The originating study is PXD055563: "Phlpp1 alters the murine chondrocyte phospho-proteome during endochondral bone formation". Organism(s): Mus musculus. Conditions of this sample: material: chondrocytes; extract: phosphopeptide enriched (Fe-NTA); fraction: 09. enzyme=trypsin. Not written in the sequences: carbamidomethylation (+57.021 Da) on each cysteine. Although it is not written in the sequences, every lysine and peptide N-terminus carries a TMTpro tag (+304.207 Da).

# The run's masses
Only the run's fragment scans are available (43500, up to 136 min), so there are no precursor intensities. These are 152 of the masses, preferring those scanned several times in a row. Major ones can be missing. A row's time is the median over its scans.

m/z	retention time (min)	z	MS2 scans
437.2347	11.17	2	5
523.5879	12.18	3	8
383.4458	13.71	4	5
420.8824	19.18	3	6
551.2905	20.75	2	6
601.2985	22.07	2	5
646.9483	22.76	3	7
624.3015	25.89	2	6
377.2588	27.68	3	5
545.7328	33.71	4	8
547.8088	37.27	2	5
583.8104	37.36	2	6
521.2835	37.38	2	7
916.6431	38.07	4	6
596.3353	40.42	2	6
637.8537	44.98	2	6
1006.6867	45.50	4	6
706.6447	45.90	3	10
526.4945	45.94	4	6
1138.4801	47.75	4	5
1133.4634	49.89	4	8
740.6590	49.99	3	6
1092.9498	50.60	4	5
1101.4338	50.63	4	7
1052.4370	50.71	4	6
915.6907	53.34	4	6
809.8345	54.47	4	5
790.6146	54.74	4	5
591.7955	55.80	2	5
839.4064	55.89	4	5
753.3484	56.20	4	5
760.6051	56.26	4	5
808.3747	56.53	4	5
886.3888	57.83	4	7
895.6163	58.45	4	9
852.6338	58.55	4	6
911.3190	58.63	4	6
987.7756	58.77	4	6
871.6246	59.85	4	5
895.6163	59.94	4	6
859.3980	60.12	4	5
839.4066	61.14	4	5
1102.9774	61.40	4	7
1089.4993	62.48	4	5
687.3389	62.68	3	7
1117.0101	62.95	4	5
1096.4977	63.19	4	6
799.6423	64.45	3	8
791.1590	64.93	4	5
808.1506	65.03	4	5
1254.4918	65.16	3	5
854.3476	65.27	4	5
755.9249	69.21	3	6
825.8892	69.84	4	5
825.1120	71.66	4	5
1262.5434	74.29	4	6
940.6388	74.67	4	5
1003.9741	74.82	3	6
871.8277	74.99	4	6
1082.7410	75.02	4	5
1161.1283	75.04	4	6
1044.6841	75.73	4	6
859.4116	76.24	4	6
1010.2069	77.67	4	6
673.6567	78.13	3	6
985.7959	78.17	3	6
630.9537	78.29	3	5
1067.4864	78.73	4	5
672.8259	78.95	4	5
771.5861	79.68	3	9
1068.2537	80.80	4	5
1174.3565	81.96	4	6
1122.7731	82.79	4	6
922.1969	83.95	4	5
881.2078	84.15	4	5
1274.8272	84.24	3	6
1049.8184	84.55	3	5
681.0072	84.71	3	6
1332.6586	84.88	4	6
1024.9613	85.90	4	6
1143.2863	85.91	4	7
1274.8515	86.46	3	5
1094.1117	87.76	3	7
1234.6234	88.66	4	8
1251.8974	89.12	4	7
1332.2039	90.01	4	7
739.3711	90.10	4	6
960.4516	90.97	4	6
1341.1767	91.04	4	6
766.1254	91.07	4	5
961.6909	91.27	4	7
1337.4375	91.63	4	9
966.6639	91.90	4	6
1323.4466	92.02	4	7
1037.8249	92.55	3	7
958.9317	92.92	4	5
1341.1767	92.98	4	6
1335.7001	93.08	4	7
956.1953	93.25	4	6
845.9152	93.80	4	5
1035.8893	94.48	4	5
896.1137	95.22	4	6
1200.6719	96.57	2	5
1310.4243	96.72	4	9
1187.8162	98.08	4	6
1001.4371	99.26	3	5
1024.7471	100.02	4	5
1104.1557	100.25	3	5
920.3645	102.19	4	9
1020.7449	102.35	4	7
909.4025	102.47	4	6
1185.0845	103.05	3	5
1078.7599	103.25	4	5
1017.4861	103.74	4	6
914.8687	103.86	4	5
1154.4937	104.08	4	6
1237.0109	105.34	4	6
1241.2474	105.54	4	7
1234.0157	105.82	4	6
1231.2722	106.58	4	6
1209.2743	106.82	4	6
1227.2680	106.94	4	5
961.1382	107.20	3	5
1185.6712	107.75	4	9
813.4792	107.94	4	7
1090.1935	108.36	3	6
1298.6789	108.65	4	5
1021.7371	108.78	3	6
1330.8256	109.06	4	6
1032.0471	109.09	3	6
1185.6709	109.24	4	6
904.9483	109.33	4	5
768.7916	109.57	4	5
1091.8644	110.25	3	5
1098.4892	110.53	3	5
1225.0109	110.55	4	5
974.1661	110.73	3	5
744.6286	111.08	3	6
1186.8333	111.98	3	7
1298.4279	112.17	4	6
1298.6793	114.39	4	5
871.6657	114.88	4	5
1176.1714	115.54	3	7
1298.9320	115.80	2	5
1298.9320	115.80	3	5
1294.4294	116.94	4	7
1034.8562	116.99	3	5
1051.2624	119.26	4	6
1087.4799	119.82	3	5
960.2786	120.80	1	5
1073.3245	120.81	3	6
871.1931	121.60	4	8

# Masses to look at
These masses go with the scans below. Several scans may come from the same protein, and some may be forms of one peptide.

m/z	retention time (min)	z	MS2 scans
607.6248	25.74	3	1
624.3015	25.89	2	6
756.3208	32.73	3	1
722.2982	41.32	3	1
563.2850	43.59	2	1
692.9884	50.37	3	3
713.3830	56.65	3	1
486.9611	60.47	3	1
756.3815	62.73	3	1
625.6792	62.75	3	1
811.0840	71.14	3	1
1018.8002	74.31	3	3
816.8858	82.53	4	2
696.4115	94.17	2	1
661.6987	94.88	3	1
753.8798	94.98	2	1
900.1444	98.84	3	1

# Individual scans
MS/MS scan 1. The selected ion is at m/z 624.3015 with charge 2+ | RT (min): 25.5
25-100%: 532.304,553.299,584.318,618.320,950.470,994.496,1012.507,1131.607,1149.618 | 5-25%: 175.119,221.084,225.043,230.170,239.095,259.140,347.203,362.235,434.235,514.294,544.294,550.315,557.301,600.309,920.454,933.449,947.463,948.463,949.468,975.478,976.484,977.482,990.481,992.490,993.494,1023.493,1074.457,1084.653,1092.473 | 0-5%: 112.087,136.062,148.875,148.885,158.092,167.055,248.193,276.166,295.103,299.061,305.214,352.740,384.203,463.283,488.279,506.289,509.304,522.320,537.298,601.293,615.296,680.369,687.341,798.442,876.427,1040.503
Possible sequences: {"GTS(+79.97)PSSATR": "firm"}
Annotation: y1 = 175.119 | y2 = 276.166 | y3 = 347.203 | y4 = 434.235 | y6 = 618.320 | b1 = 362.235 | b2 = 463.283 | y1-NH3 = 158.092 | y2-NH3 = 259.140 | y6-H2O = 600.309 | y6-NH3 = 601.293 | y7-H3PO4 = 687.341 | b3-H3PO4 = 532.304 | parent-H2O(2+) = 615.296 | immonium R-NH3 = 112.087 | tag ion = 305.214

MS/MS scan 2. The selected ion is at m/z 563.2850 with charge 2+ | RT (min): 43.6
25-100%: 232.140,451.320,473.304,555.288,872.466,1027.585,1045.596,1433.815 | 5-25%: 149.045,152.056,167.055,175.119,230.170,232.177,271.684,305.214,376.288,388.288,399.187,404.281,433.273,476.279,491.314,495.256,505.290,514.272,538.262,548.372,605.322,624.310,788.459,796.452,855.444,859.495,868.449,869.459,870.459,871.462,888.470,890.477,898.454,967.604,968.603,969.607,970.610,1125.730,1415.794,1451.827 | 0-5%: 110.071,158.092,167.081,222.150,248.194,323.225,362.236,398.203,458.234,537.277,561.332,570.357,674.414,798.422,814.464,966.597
Possible sequences: {"VS(+79.97)PPEGR": "good"}
Annotation: y1 = 175.119 | y2 = 232.140 | y4 = 458.234 | y5 = 555.288 | b1 = 404.281 | y1-NH3 = 158.092 | y5-H2O = 537.277 | y5-NH3 = 538.262 | y6-H3PO4 = 624.310 | b2-H3PO4 = 473.304 | b3-H3PO4 = 570.357 | b5-H3PO4 = 796.452 | a1 = 376.288 | tag ion = 305.214

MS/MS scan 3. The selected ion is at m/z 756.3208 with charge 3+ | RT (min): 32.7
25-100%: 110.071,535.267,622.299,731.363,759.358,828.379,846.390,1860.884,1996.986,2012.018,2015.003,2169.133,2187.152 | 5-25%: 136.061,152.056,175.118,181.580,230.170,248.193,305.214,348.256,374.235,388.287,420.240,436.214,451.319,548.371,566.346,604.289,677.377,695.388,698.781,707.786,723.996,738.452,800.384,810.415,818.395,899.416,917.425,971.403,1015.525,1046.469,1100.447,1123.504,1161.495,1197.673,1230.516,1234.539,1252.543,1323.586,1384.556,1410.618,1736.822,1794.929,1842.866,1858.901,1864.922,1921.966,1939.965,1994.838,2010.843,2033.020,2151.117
Possible sequences: {"DDSHSAEDS(+79.97)EDEKD": "firm"}
Annotation: y2 = 566.346 | y3 = 695.388 | y4 = 810.415 | b1 = 420.240 | b2 = 535.267 | b3 = 622.299 | b4 = 759.358 | b5 = 846.390 | b6 = 917.425 | b7 = 1046.469 | b8 = 1161.495 | y3-H2O = 677.377 | y7-H3PO4 = 1123.504 | y8-H3PO4 = 1252.543 | y9-H3PO4 = 1323.586 | y10-H3PO4 = 1410.618 | b3-H2O = 604.289 | b5-H2O = 828.379 | b6-H2O = 899.416 | b9-H3PO4 = 1230.516 | a4 = 731.363 | a5 = 818.395 | immonium H = 110.071 | tag ion = 305.214

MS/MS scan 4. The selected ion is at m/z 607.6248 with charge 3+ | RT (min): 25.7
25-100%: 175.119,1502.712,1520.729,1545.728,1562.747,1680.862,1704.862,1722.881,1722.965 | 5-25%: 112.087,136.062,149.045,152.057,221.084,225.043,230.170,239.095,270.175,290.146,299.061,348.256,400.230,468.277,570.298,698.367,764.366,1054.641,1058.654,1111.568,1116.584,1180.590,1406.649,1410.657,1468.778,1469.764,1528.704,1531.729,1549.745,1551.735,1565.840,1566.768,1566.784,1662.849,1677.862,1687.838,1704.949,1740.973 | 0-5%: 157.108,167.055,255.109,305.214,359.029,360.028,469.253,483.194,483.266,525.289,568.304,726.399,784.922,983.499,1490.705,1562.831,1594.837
Possible sequences: {"YTEQERS(+79.97)PRDR": "good"}
Annotation: y1 = 175.119 | y2 = 290.146 | b1 = 468.277 | b3 = 698.367 | b6 = 1111.568 | b9 = 1531.729 | y1-H2O = 157.108 | y4-H2O = 525.289 | b7-H3PO4 = 1180.590 | immonium R-NH3 = 112.087 | tag ion = 305.214

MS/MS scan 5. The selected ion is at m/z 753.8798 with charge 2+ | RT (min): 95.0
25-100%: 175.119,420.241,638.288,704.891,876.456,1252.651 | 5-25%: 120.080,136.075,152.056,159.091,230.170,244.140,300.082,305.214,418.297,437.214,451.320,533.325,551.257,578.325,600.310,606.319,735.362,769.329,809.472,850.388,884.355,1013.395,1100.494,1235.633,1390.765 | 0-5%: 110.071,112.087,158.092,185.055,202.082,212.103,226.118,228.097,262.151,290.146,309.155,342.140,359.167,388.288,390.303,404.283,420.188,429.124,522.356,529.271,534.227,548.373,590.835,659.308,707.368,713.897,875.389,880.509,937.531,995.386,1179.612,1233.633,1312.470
Possible sequences: {"IDYIAGLDS(+79.97)R": "firm"}
Annotation: y1 = 175.119 | b1 = 418.297 | b2 = 533.325 | b4 = 809.472 | b5 = 880.509 | b6 = 937.531 | y1-NH3 = 158.092 | y2-H3PO4 = 244.140 | y3-H3PO4 = 359.167 | y5-H3PO4 = 529.271 | y6-H3PO4 = 600.310 | y8-H3PO4 = 876.456 | a1 = 390.303 | parent-H3PO4(2+) = 704.891 | immonium R-NH3 = 112.087 | immonium Y = 136.075 | tag ion = 305.214

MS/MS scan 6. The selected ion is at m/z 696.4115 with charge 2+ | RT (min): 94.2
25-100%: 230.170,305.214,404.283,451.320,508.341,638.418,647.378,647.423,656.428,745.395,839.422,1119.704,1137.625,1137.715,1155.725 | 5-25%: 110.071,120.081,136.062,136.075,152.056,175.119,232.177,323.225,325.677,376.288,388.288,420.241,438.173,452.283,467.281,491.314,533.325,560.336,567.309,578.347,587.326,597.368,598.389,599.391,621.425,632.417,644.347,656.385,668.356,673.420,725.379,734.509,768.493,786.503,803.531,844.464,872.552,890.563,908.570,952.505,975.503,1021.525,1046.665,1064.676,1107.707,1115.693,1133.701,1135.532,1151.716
Possible sequences: {"VSS(+79.97)LLGK": "good", "VSS(+79.97)ILGK": "speculative"}
Leucine and isoleucine cannot be told apart here.
Annotation for the leading candidate: y1 = 451.320 | y2 = 508.341 | y3 = 621.425 | y4 = 734.509 | b1 = 404.283 | b2 = 491.314 | y5-H3PO4 = 803.531 | y6-H3PO4 = 890.563 | b3-H3PO4 = 560.336 | b4-H3PO4 = 673.420 | b5-H3PO4 = 786.503 | a1 = 376.288 | parent-H3PO4(2+) = 647.423 | tag ion = 305.214

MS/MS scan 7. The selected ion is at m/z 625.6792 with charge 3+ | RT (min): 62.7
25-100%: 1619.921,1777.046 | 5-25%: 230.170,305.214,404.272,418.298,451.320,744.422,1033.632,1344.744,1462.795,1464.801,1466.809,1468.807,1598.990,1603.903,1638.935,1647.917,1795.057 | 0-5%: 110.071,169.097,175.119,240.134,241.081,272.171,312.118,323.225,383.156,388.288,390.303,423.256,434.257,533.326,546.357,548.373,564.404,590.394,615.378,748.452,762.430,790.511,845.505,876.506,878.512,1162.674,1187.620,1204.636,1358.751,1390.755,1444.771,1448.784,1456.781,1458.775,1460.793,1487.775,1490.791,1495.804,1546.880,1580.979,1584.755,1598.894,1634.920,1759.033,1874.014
Possible sequences: {"LQS(+79.97)EPESIRK": "firm"}
Annotation: y1 = 451.320 | y4(2+) = 404.272 | y6 = 1033.632 | y7 = 1162.674 | b1 = 418.298 | b2 = 546.357 | y2-NH3 = 590.394 | y4-NH3 = 790.511 | b3-H3PO4 = 615.378 | b4-H3PO4 = 744.422 | a1 = 390.303 | tag ion = 305.214

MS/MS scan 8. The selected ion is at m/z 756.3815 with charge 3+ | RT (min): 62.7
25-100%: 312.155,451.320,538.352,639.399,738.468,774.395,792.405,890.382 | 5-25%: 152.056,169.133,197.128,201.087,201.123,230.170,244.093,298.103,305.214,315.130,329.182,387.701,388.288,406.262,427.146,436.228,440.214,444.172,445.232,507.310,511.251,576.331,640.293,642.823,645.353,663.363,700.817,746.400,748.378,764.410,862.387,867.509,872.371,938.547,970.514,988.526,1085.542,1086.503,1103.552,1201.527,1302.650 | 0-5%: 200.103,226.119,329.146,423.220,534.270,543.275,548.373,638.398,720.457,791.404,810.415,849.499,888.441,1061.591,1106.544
Possible sequences: {"TTS(+79.97)SEPVDQAEVTSK": "fair", "TTSS(+79.97)EPVDQAEVTSK": "speculative"}
Positional isomers that this scan does not fully resolve.
Annotation for the leading candidate: y1 = 451.320 | y2 = 538.352 | y3 = 639.399 | y4 = 738.468 | y5 = 867.509 | y6 = 938.547 | b1 = 406.262 | b2 = 507.310 | b5 = 890.382 | b7 = 1086.503 | b8 = 1201.527 | y4-H2O = 720.457 | y5-H2O = 849.499 | b3-H3PO4 = 576.331 | b4-H3PO4 = 663.363 | b5-H3PO4 = 792.405 | b5-H2O = 872.371 | b7-H3PO4 = 988.526 | b8-H3PO4 = 1103.552 | b10-H3PO4 = 1302.650 | a5 = 862.387 | internal-PV-CO = 169.133 | internal-PV = 197.128 | internal-QA = 200.103 | internal-AE = 201.087 | internal-VT = 201.123 | internal-DQ = 244.093 | internal-PVD = 312.155 | internal-DQA = 315.130 | internal-QAE = 329.146 | internal-PVDQ = 440.214 | internal-DQAE = 444.172 | internal-PVDQA = 511.251 | internal-PVDQAE = 640.293 | tag ion = 305.214

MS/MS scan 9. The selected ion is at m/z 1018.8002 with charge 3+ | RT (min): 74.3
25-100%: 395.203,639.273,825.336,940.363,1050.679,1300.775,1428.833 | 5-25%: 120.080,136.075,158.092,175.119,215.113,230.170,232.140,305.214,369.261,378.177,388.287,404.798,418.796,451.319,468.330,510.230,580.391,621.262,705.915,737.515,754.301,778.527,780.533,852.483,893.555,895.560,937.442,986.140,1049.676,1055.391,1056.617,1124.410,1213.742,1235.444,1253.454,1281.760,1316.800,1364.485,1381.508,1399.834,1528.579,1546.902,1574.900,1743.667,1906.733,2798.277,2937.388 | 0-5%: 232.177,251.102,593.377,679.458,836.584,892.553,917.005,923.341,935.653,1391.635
Possible sequences: {"KVVDYSQFQES(+79.97)DDADEDYGR": "firm"}
Annotation: y1 = 175.119 | y2 = 232.140 | y3 = 395.203 | y4 = 510.230 | y5 = 639.273 | y6 = 754.301 | y7 = 825.336 | y8 = 940.363 | y9 = 1055.391 | b1 = 737.515 | b1(2+) = 369.261 | b2 = 836.584 | b2(2+) = 418.796 | b3 = 935.653 | b3(2+) = 468.330 | b4 = 1050.679 | b5 = 1213.742 | b6 = 1300.775 | b7 = 1428.833 | b9(2+) = 852.483 | b10(2+) = 917.005 | y1-NH3 = 158.092 | y2-NH3 = 215.113 | y3-NH3 = 378.177 | y5-H2O = 621.262 | y8-NH3 = 923.341 | y10-H3PO4 = 1124.410 | y11-H3PO4 = 1253.454 | y12-H3PO4 = 1381.508 | y13-H3PO4 = 1528.579 | y15-H3PO4 = 1743.667 | y16-H3PO4 = 1906.733 | b7-H2O(2+) = 705.915 | parent-H3PO4(3+) = 986.140 | internal-YS = 251.102 | immonium F = 120.080 | immonium Y = 136.075 | tag ion = 305.214

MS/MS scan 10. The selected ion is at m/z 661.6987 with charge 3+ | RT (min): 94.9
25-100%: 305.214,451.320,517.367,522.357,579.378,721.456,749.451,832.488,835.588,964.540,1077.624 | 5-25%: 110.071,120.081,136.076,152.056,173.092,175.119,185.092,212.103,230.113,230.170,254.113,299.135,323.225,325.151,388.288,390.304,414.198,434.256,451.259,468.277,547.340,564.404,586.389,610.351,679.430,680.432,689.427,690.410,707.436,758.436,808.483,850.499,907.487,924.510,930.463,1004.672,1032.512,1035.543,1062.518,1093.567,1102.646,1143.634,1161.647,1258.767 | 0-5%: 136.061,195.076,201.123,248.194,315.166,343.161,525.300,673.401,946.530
Possible sequences: {"LVS(+79.97)YTNLTQGAK": "firm"}
Annotation: y1 = 451.320 | y2 = 522.357 | y3 = 579.378 | y4 = 707.436 | y5 = 808.483 | b2 = 517.367 | b6 = 1062.518 | y4-H2O = 689.427 | y4-NH3 = 690.410 | b3-H3PO4 = 586.389 | b4-H3PO4 = 749.451 | b5-H3PO4 = 850.499 | b5-H2O = 930.463 | b6-H3PO4 = 964.540 | b7-H3PO4 = 1077.624 | a1 = 390.304 | internal-TQ-H2O = 212.103 | internal-TQ = 230.113 | immonium Y = 136.076 | tag ion = 305.214

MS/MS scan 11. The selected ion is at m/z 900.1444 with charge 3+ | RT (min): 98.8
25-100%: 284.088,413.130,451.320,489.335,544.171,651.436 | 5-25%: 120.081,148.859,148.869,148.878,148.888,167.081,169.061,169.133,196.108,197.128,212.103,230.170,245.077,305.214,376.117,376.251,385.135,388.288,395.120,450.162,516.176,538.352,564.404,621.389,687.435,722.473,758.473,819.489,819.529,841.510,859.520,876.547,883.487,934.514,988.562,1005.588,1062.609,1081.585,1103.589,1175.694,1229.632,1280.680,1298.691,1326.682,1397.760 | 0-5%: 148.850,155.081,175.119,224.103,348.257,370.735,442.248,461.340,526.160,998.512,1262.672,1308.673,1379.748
Possible sequences: {"ALPTATEDGS(+79.97)PVLGEGPASLK": "firm"}
Annotation: y1 = 451.320 | y2 = 564.404 | y3 = 651.436 | y4 = 722.473 | y5 = 819.529 | y6 = 876.547 | y7 = 1005.588 | y8 = 1062.609 | y9 = 1175.694 | b1 = 376.251 | b2 = 489.335 | b4 = 687.435 | b5 = 758.473 | b6 = 859.520 | b7 = 988.562 | b8 = 1103.589 | b6-H2O = 841.510 | b10-H3PO4 = 1229.632 | b11-H3PO4 = 1326.682 | a1 = 348.257 | a2 = 461.340 | internal-GP = 155.081 | internal-PV-CO = 169.133 | internal-PV = 197.128 | internal-ED = 245.077 | tag ion = 305.214

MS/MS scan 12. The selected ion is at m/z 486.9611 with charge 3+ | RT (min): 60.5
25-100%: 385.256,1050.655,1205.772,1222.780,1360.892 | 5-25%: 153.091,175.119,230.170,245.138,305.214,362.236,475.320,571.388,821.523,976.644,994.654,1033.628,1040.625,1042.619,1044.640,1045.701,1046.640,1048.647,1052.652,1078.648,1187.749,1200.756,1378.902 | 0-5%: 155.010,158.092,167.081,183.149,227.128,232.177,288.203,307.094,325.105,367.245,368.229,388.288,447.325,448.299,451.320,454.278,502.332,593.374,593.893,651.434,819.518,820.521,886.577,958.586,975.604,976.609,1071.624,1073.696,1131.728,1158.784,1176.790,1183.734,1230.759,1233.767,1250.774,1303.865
Possible sequences: {"GIKS(+79.97)PLR": "firm"}
Annotation: y1 = 175.119 | y2 = 288.203 | y3 = 385.256 | b1 = 362.236 | b2 = 475.320 | y1-NH3 = 158.092 | y3-H2O = 367.245 | y3-NH3 = 368.229 | y4-H3PO4 = 454.278 | y5-H3PO4 = 886.577 | b4-H3PO4 = 976.644 | b5-H3PO4 = 1073.696 | b6-H3PO4(2+) = 593.893 | a2 = 447.325 | tag ion = 305.214

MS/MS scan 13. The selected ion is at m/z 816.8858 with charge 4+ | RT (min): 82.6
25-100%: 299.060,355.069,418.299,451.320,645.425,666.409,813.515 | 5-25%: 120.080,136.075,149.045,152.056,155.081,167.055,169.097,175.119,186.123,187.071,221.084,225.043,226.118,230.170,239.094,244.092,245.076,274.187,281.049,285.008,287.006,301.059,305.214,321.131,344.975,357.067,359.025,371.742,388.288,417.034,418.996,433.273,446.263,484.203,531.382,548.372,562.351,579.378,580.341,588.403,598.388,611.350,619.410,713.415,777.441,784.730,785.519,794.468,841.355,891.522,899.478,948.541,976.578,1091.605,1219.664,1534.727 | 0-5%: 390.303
Possible sequences: {"ILGGPAYDQQEDGAS(+79.97)DEGEGPQSQK": "firm"}
Annotation: y1 = 451.320 | y2 = 579.378 | y3 = 666.409 | y4 = 794.468 | y5 = 891.522 | y5(2+) = 446.263 | y6 = 948.541 | b1 = 418.299 | b2 = 531.382 | b3 = 588.403 | b4 = 645.425 | b6 = 813.515 | b7 = 976.578 | b8 = 1091.605 | b9 = 1219.664 | y2-NH3 = 562.351 | y4-NH3 = 777.441 | a1 = 390.303 | a6 = 785.519 | internal-GP = 155.081 | internal-PA = 169.097 | internal-EG = 187.071 | internal-PQ = 226.118 | internal-DQ = 244.092 | internal-ED = 245.076 | immonium Y = 136.075 | tag ion = 305.214

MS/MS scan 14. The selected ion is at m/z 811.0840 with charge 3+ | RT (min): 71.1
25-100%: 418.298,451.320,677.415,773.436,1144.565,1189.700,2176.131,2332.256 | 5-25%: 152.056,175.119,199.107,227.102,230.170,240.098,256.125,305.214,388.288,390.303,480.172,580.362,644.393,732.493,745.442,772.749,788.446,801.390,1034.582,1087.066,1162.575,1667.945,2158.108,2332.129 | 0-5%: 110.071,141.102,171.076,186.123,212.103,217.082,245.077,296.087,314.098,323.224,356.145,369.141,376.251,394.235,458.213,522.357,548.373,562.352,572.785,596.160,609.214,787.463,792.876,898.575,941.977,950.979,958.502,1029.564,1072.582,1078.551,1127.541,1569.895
Possible sequences: {"AQNS(+79.97)RDADWRDPLAK": "firm"}
Annotation: y1 = 451.320 | y2 = 522.357 | y4 = 732.493 | y7 = 1189.700 | b1 = 376.251 | b6-H3PO4 = 958.502 | b8-H3PO4 = 1144.565 | b8-H3PO4(2+) = 572.785 | b11-H3PO4(2+) = 801.390 | b14-H3PO4(2+) = 941.977 | internal-DWR = 458.213 | tag ion = 305.214

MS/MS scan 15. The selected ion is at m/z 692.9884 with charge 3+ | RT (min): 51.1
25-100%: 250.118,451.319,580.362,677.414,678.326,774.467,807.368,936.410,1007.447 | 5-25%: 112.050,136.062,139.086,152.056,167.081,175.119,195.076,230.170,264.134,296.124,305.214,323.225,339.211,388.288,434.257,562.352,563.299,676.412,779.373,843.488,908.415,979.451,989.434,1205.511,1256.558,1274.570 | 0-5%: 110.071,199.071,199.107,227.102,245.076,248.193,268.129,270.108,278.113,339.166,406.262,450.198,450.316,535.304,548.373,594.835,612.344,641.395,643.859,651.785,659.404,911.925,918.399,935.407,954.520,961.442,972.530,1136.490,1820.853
Possible sequences: {"EEDEEAES(+79.97)PPEK": "firm"}
Annotation: y1 = 451.319 | y2 = 580.362 | y3 = 677.414 | y3(2+) = 339.211 | y4 = 774.467 | b1 = 434.257 | b2 = 563.299 | b3 = 678.326 | b4 = 807.368 | b5 = 936.410 | b6 = 1007.447 | b7 = 1136.490 | y2-H2O = 562.352 | y3-H2O = 659.404 | y5-H3PO4 = 843.488 | y6-H3PO4 = 972.530 | b5-H2O = 918.399 | b6-H2O = 989.434 | b8-H3PO4 = 1205.511 | a1 = 406.262 | a2 = 535.304 | a4 = 779.373 | a5 = 908.415 | a6 = 979.451 | internal-PE-CO = 199.107 | internal-PE = 227.102 | internal-ED = 245.076 | tag ion = 305.214

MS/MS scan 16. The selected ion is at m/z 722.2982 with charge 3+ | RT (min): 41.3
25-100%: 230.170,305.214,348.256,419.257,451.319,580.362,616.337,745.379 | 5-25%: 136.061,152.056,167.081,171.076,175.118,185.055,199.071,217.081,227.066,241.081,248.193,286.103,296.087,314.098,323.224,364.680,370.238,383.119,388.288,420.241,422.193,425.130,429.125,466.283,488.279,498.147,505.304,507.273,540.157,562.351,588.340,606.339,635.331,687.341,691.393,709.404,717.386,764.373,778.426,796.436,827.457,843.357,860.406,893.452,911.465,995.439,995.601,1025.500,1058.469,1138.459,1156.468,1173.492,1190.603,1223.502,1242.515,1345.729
Possible sequences: {"NS(+79.97)QEDS(+79.97)EDSEEK": "good"}
Annotation: y1 = 451.319 | y2 = 580.362 | y3 = 709.404 | y4 = 796.436 | y5 = 911.465 | b1 = 419.257 | b4 = 843.357 | y2-H2O = 562.351 | y3-H2O = 691.393 | y4-H2O = 778.426 | y5-H2O = 893.452 | b2-H3PO4 = 488.279 | b3-H3PO4 = 616.337 | b4-H3PO4 = 745.379 | b5-H3PO4 = 860.406 | internal-SE-H2O = 199.071 | internal-SE = 217.081 | tag ion = 305.214

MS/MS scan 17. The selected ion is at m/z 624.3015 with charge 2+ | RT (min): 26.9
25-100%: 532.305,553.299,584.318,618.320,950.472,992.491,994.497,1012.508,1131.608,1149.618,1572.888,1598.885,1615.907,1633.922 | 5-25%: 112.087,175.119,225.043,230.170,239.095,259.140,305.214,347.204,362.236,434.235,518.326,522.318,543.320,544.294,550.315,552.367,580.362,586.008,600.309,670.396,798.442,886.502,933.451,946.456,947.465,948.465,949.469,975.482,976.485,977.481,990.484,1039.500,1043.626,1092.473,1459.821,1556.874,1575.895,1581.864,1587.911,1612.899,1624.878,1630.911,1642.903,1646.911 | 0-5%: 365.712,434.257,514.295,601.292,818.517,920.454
The same precursor as scan 1. Shared peaks include that scan's b1, y1, y3, y4 and y6.
Possible sequences: {"GTS(+79.97)PSSATR": "good", "GT(+79.97)SPSSATR": "speculative"}
Positional isomers that this scan does not fully resolve.
Annotation for the leading candidate: y1 = 175.119 | y3 = 347.204 | y4 = 434.235 | y6 = 618.320 | b1 = 362.236 | y2-NH3 = 259.140 | y6-H2O = 600.309 | y6-NH3 = 601.292 | b3-H3PO4 = 532.305 | immonium R-NH3 = 112.087 | tag ion = 305.214

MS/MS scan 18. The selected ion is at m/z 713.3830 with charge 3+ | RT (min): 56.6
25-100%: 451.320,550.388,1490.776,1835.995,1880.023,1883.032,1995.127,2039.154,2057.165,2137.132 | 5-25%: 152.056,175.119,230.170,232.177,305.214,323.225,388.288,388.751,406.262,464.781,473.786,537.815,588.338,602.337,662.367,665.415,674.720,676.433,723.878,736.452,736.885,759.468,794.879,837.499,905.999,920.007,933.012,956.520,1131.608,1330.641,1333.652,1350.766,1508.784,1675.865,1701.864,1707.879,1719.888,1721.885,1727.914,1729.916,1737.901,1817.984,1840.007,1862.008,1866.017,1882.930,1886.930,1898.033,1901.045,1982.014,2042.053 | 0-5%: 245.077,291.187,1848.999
Possible sequences: {"TLTRTS(+79.97)QETADVK": "fair", "TLTRT(+79.97)SQETADVK": "speculative"}
Positional isomers that this scan does not fully resolve.
Annotation for the leading candidate: y1 = 451.320 | y2 = 550.388 | y3 = 665.415 | y4 = 736.452 | y5 = 837.499 | b1 = 406.262 | b4(2+) = 388.751 | b11(2+) = 794.879 | b4-NH3 = 759.468 | b6-H3PO4(2+) = 473.786 | b7-H3PO4(2+) = 537.815 | b8-H3PO4(2+) = 602.337 | b11-H3PO4 = 1490.776 | tag ion = 305.214

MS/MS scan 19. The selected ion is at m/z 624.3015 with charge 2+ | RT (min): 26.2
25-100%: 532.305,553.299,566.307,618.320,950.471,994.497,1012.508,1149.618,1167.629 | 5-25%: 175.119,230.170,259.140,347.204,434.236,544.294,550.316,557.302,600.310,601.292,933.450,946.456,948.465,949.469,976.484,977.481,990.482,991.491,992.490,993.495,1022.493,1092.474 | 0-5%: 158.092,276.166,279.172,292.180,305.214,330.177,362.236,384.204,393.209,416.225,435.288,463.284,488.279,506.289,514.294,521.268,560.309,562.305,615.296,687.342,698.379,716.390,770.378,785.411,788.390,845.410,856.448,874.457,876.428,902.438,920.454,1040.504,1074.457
The same precursor as scan 1. Recurring here: that scan's b1, b2, y1, y2, y3, y4 and y6.
Possible sequences: {"GTS(+79.97)PSSATR": "firm"}
Annotation: y1 = 175.119 | y2 = 276.166 | y3 = 347.204 | y4 = 434.236 | y5 = 521.268 | y6 = 618.320 | b1 = 362.236 | b2 = 463.284 | y1-NH3 = 158.092 | y2-NH3 = 259.140 | y3-NH3 = 330.177 | y4-H2O = 416.225 | y6-H2O = 600.310 | y6-NH3 = 601.292 | y7-H3PO4 = 687.342 | y8-H3PO4 = 788.390 | b3-H3PO4 = 532.305 | b5-H3PO4 = 716.390 | b7-H3PO4 = 874.457 | a2 = 435.288 | parent-H2O(2+) = 615.296 | tag ion = 305.214

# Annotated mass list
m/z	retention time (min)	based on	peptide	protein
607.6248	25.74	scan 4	YTEQERS(+79.97)PRDR	Cwc22
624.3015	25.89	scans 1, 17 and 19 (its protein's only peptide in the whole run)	GTS(+79.97)PSSATR	Nup93 (rests on one peptide)
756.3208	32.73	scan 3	DDSHSAEDS(+79.97)EDEKD	Nucks1
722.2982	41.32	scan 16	NS(+79.97)QEDS(+79.97)EDSEEK	Nucks1
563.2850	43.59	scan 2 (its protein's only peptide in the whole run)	VS(+79.97)PPEGR	Mindy2 (rests on one peptide)
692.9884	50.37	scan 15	EEDEEAES(+79.97)PPEK	Nucks1
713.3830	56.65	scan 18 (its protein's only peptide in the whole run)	TLTRTS(+79.97)QETADVK (site uncertain)	Nup93 (rests on one peptide)
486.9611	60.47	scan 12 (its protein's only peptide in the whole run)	GIKS(+79.97)PLR	Slf2 (rests on one peptide)
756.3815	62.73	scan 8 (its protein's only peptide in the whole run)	TTS(+79.97)SEPVDQAEVTSK (site uncertain)	Wtap (rests on one peptide)
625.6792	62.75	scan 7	LQS(+79.97)EPESIRK	Clta
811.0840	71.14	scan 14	AQNS(+79.97)RDADWRDPLAK	Cwc22
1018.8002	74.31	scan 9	KVVDYSQFQES(+79.97)DDADEDYGR	Nucks1
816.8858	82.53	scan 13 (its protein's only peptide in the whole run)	ILGGPAYDQQEDGAS(+79.97)DEGEGPQSQK	Snx25 (rests on one peptide)
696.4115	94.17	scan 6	VSS(+79.97)LLGK	Slc12a4
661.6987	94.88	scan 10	LVS(+79.97)YTNLTQGAK	Slc12a4
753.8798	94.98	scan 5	IDYIAGLDS(+79.97)R	Aprt
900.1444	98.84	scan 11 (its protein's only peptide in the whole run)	ALPTATEDGS(+79.97)PVLGEGPASLK	Adgra2 (rests on one peptide)

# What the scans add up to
- Scans 1, 17, 18 and 19: 2 peptides of Nuclear pore complex protein Nup93 (Nup93, Q8BJ71). These scans cover residues 47-59 and 765-773 of its 819 residues.
- Scans 3, 9, 15 and 16: 4 peptides of Nuclear ubiquitous casein and cyclin-dependent kinase substrate 1 (Nucks1, Q80XU3). These scans cover residues 9-28, 53-64, 71-84 and 207-218 of its 234 residues.
- Scans 4 and 14: 2 peptides of Pre-mRNA-splicing factor CWC22 homolog (Cwc22, Q8C5N3). These scans cover residues 32-42 and 773-787 of its 908 residues.
- Scans 6 and 10: 2 peptides of Solute carrier family 12 member 4 (Slc12a4, Q9JIS8). These scans cover residues 79-97 of its 1085 residues.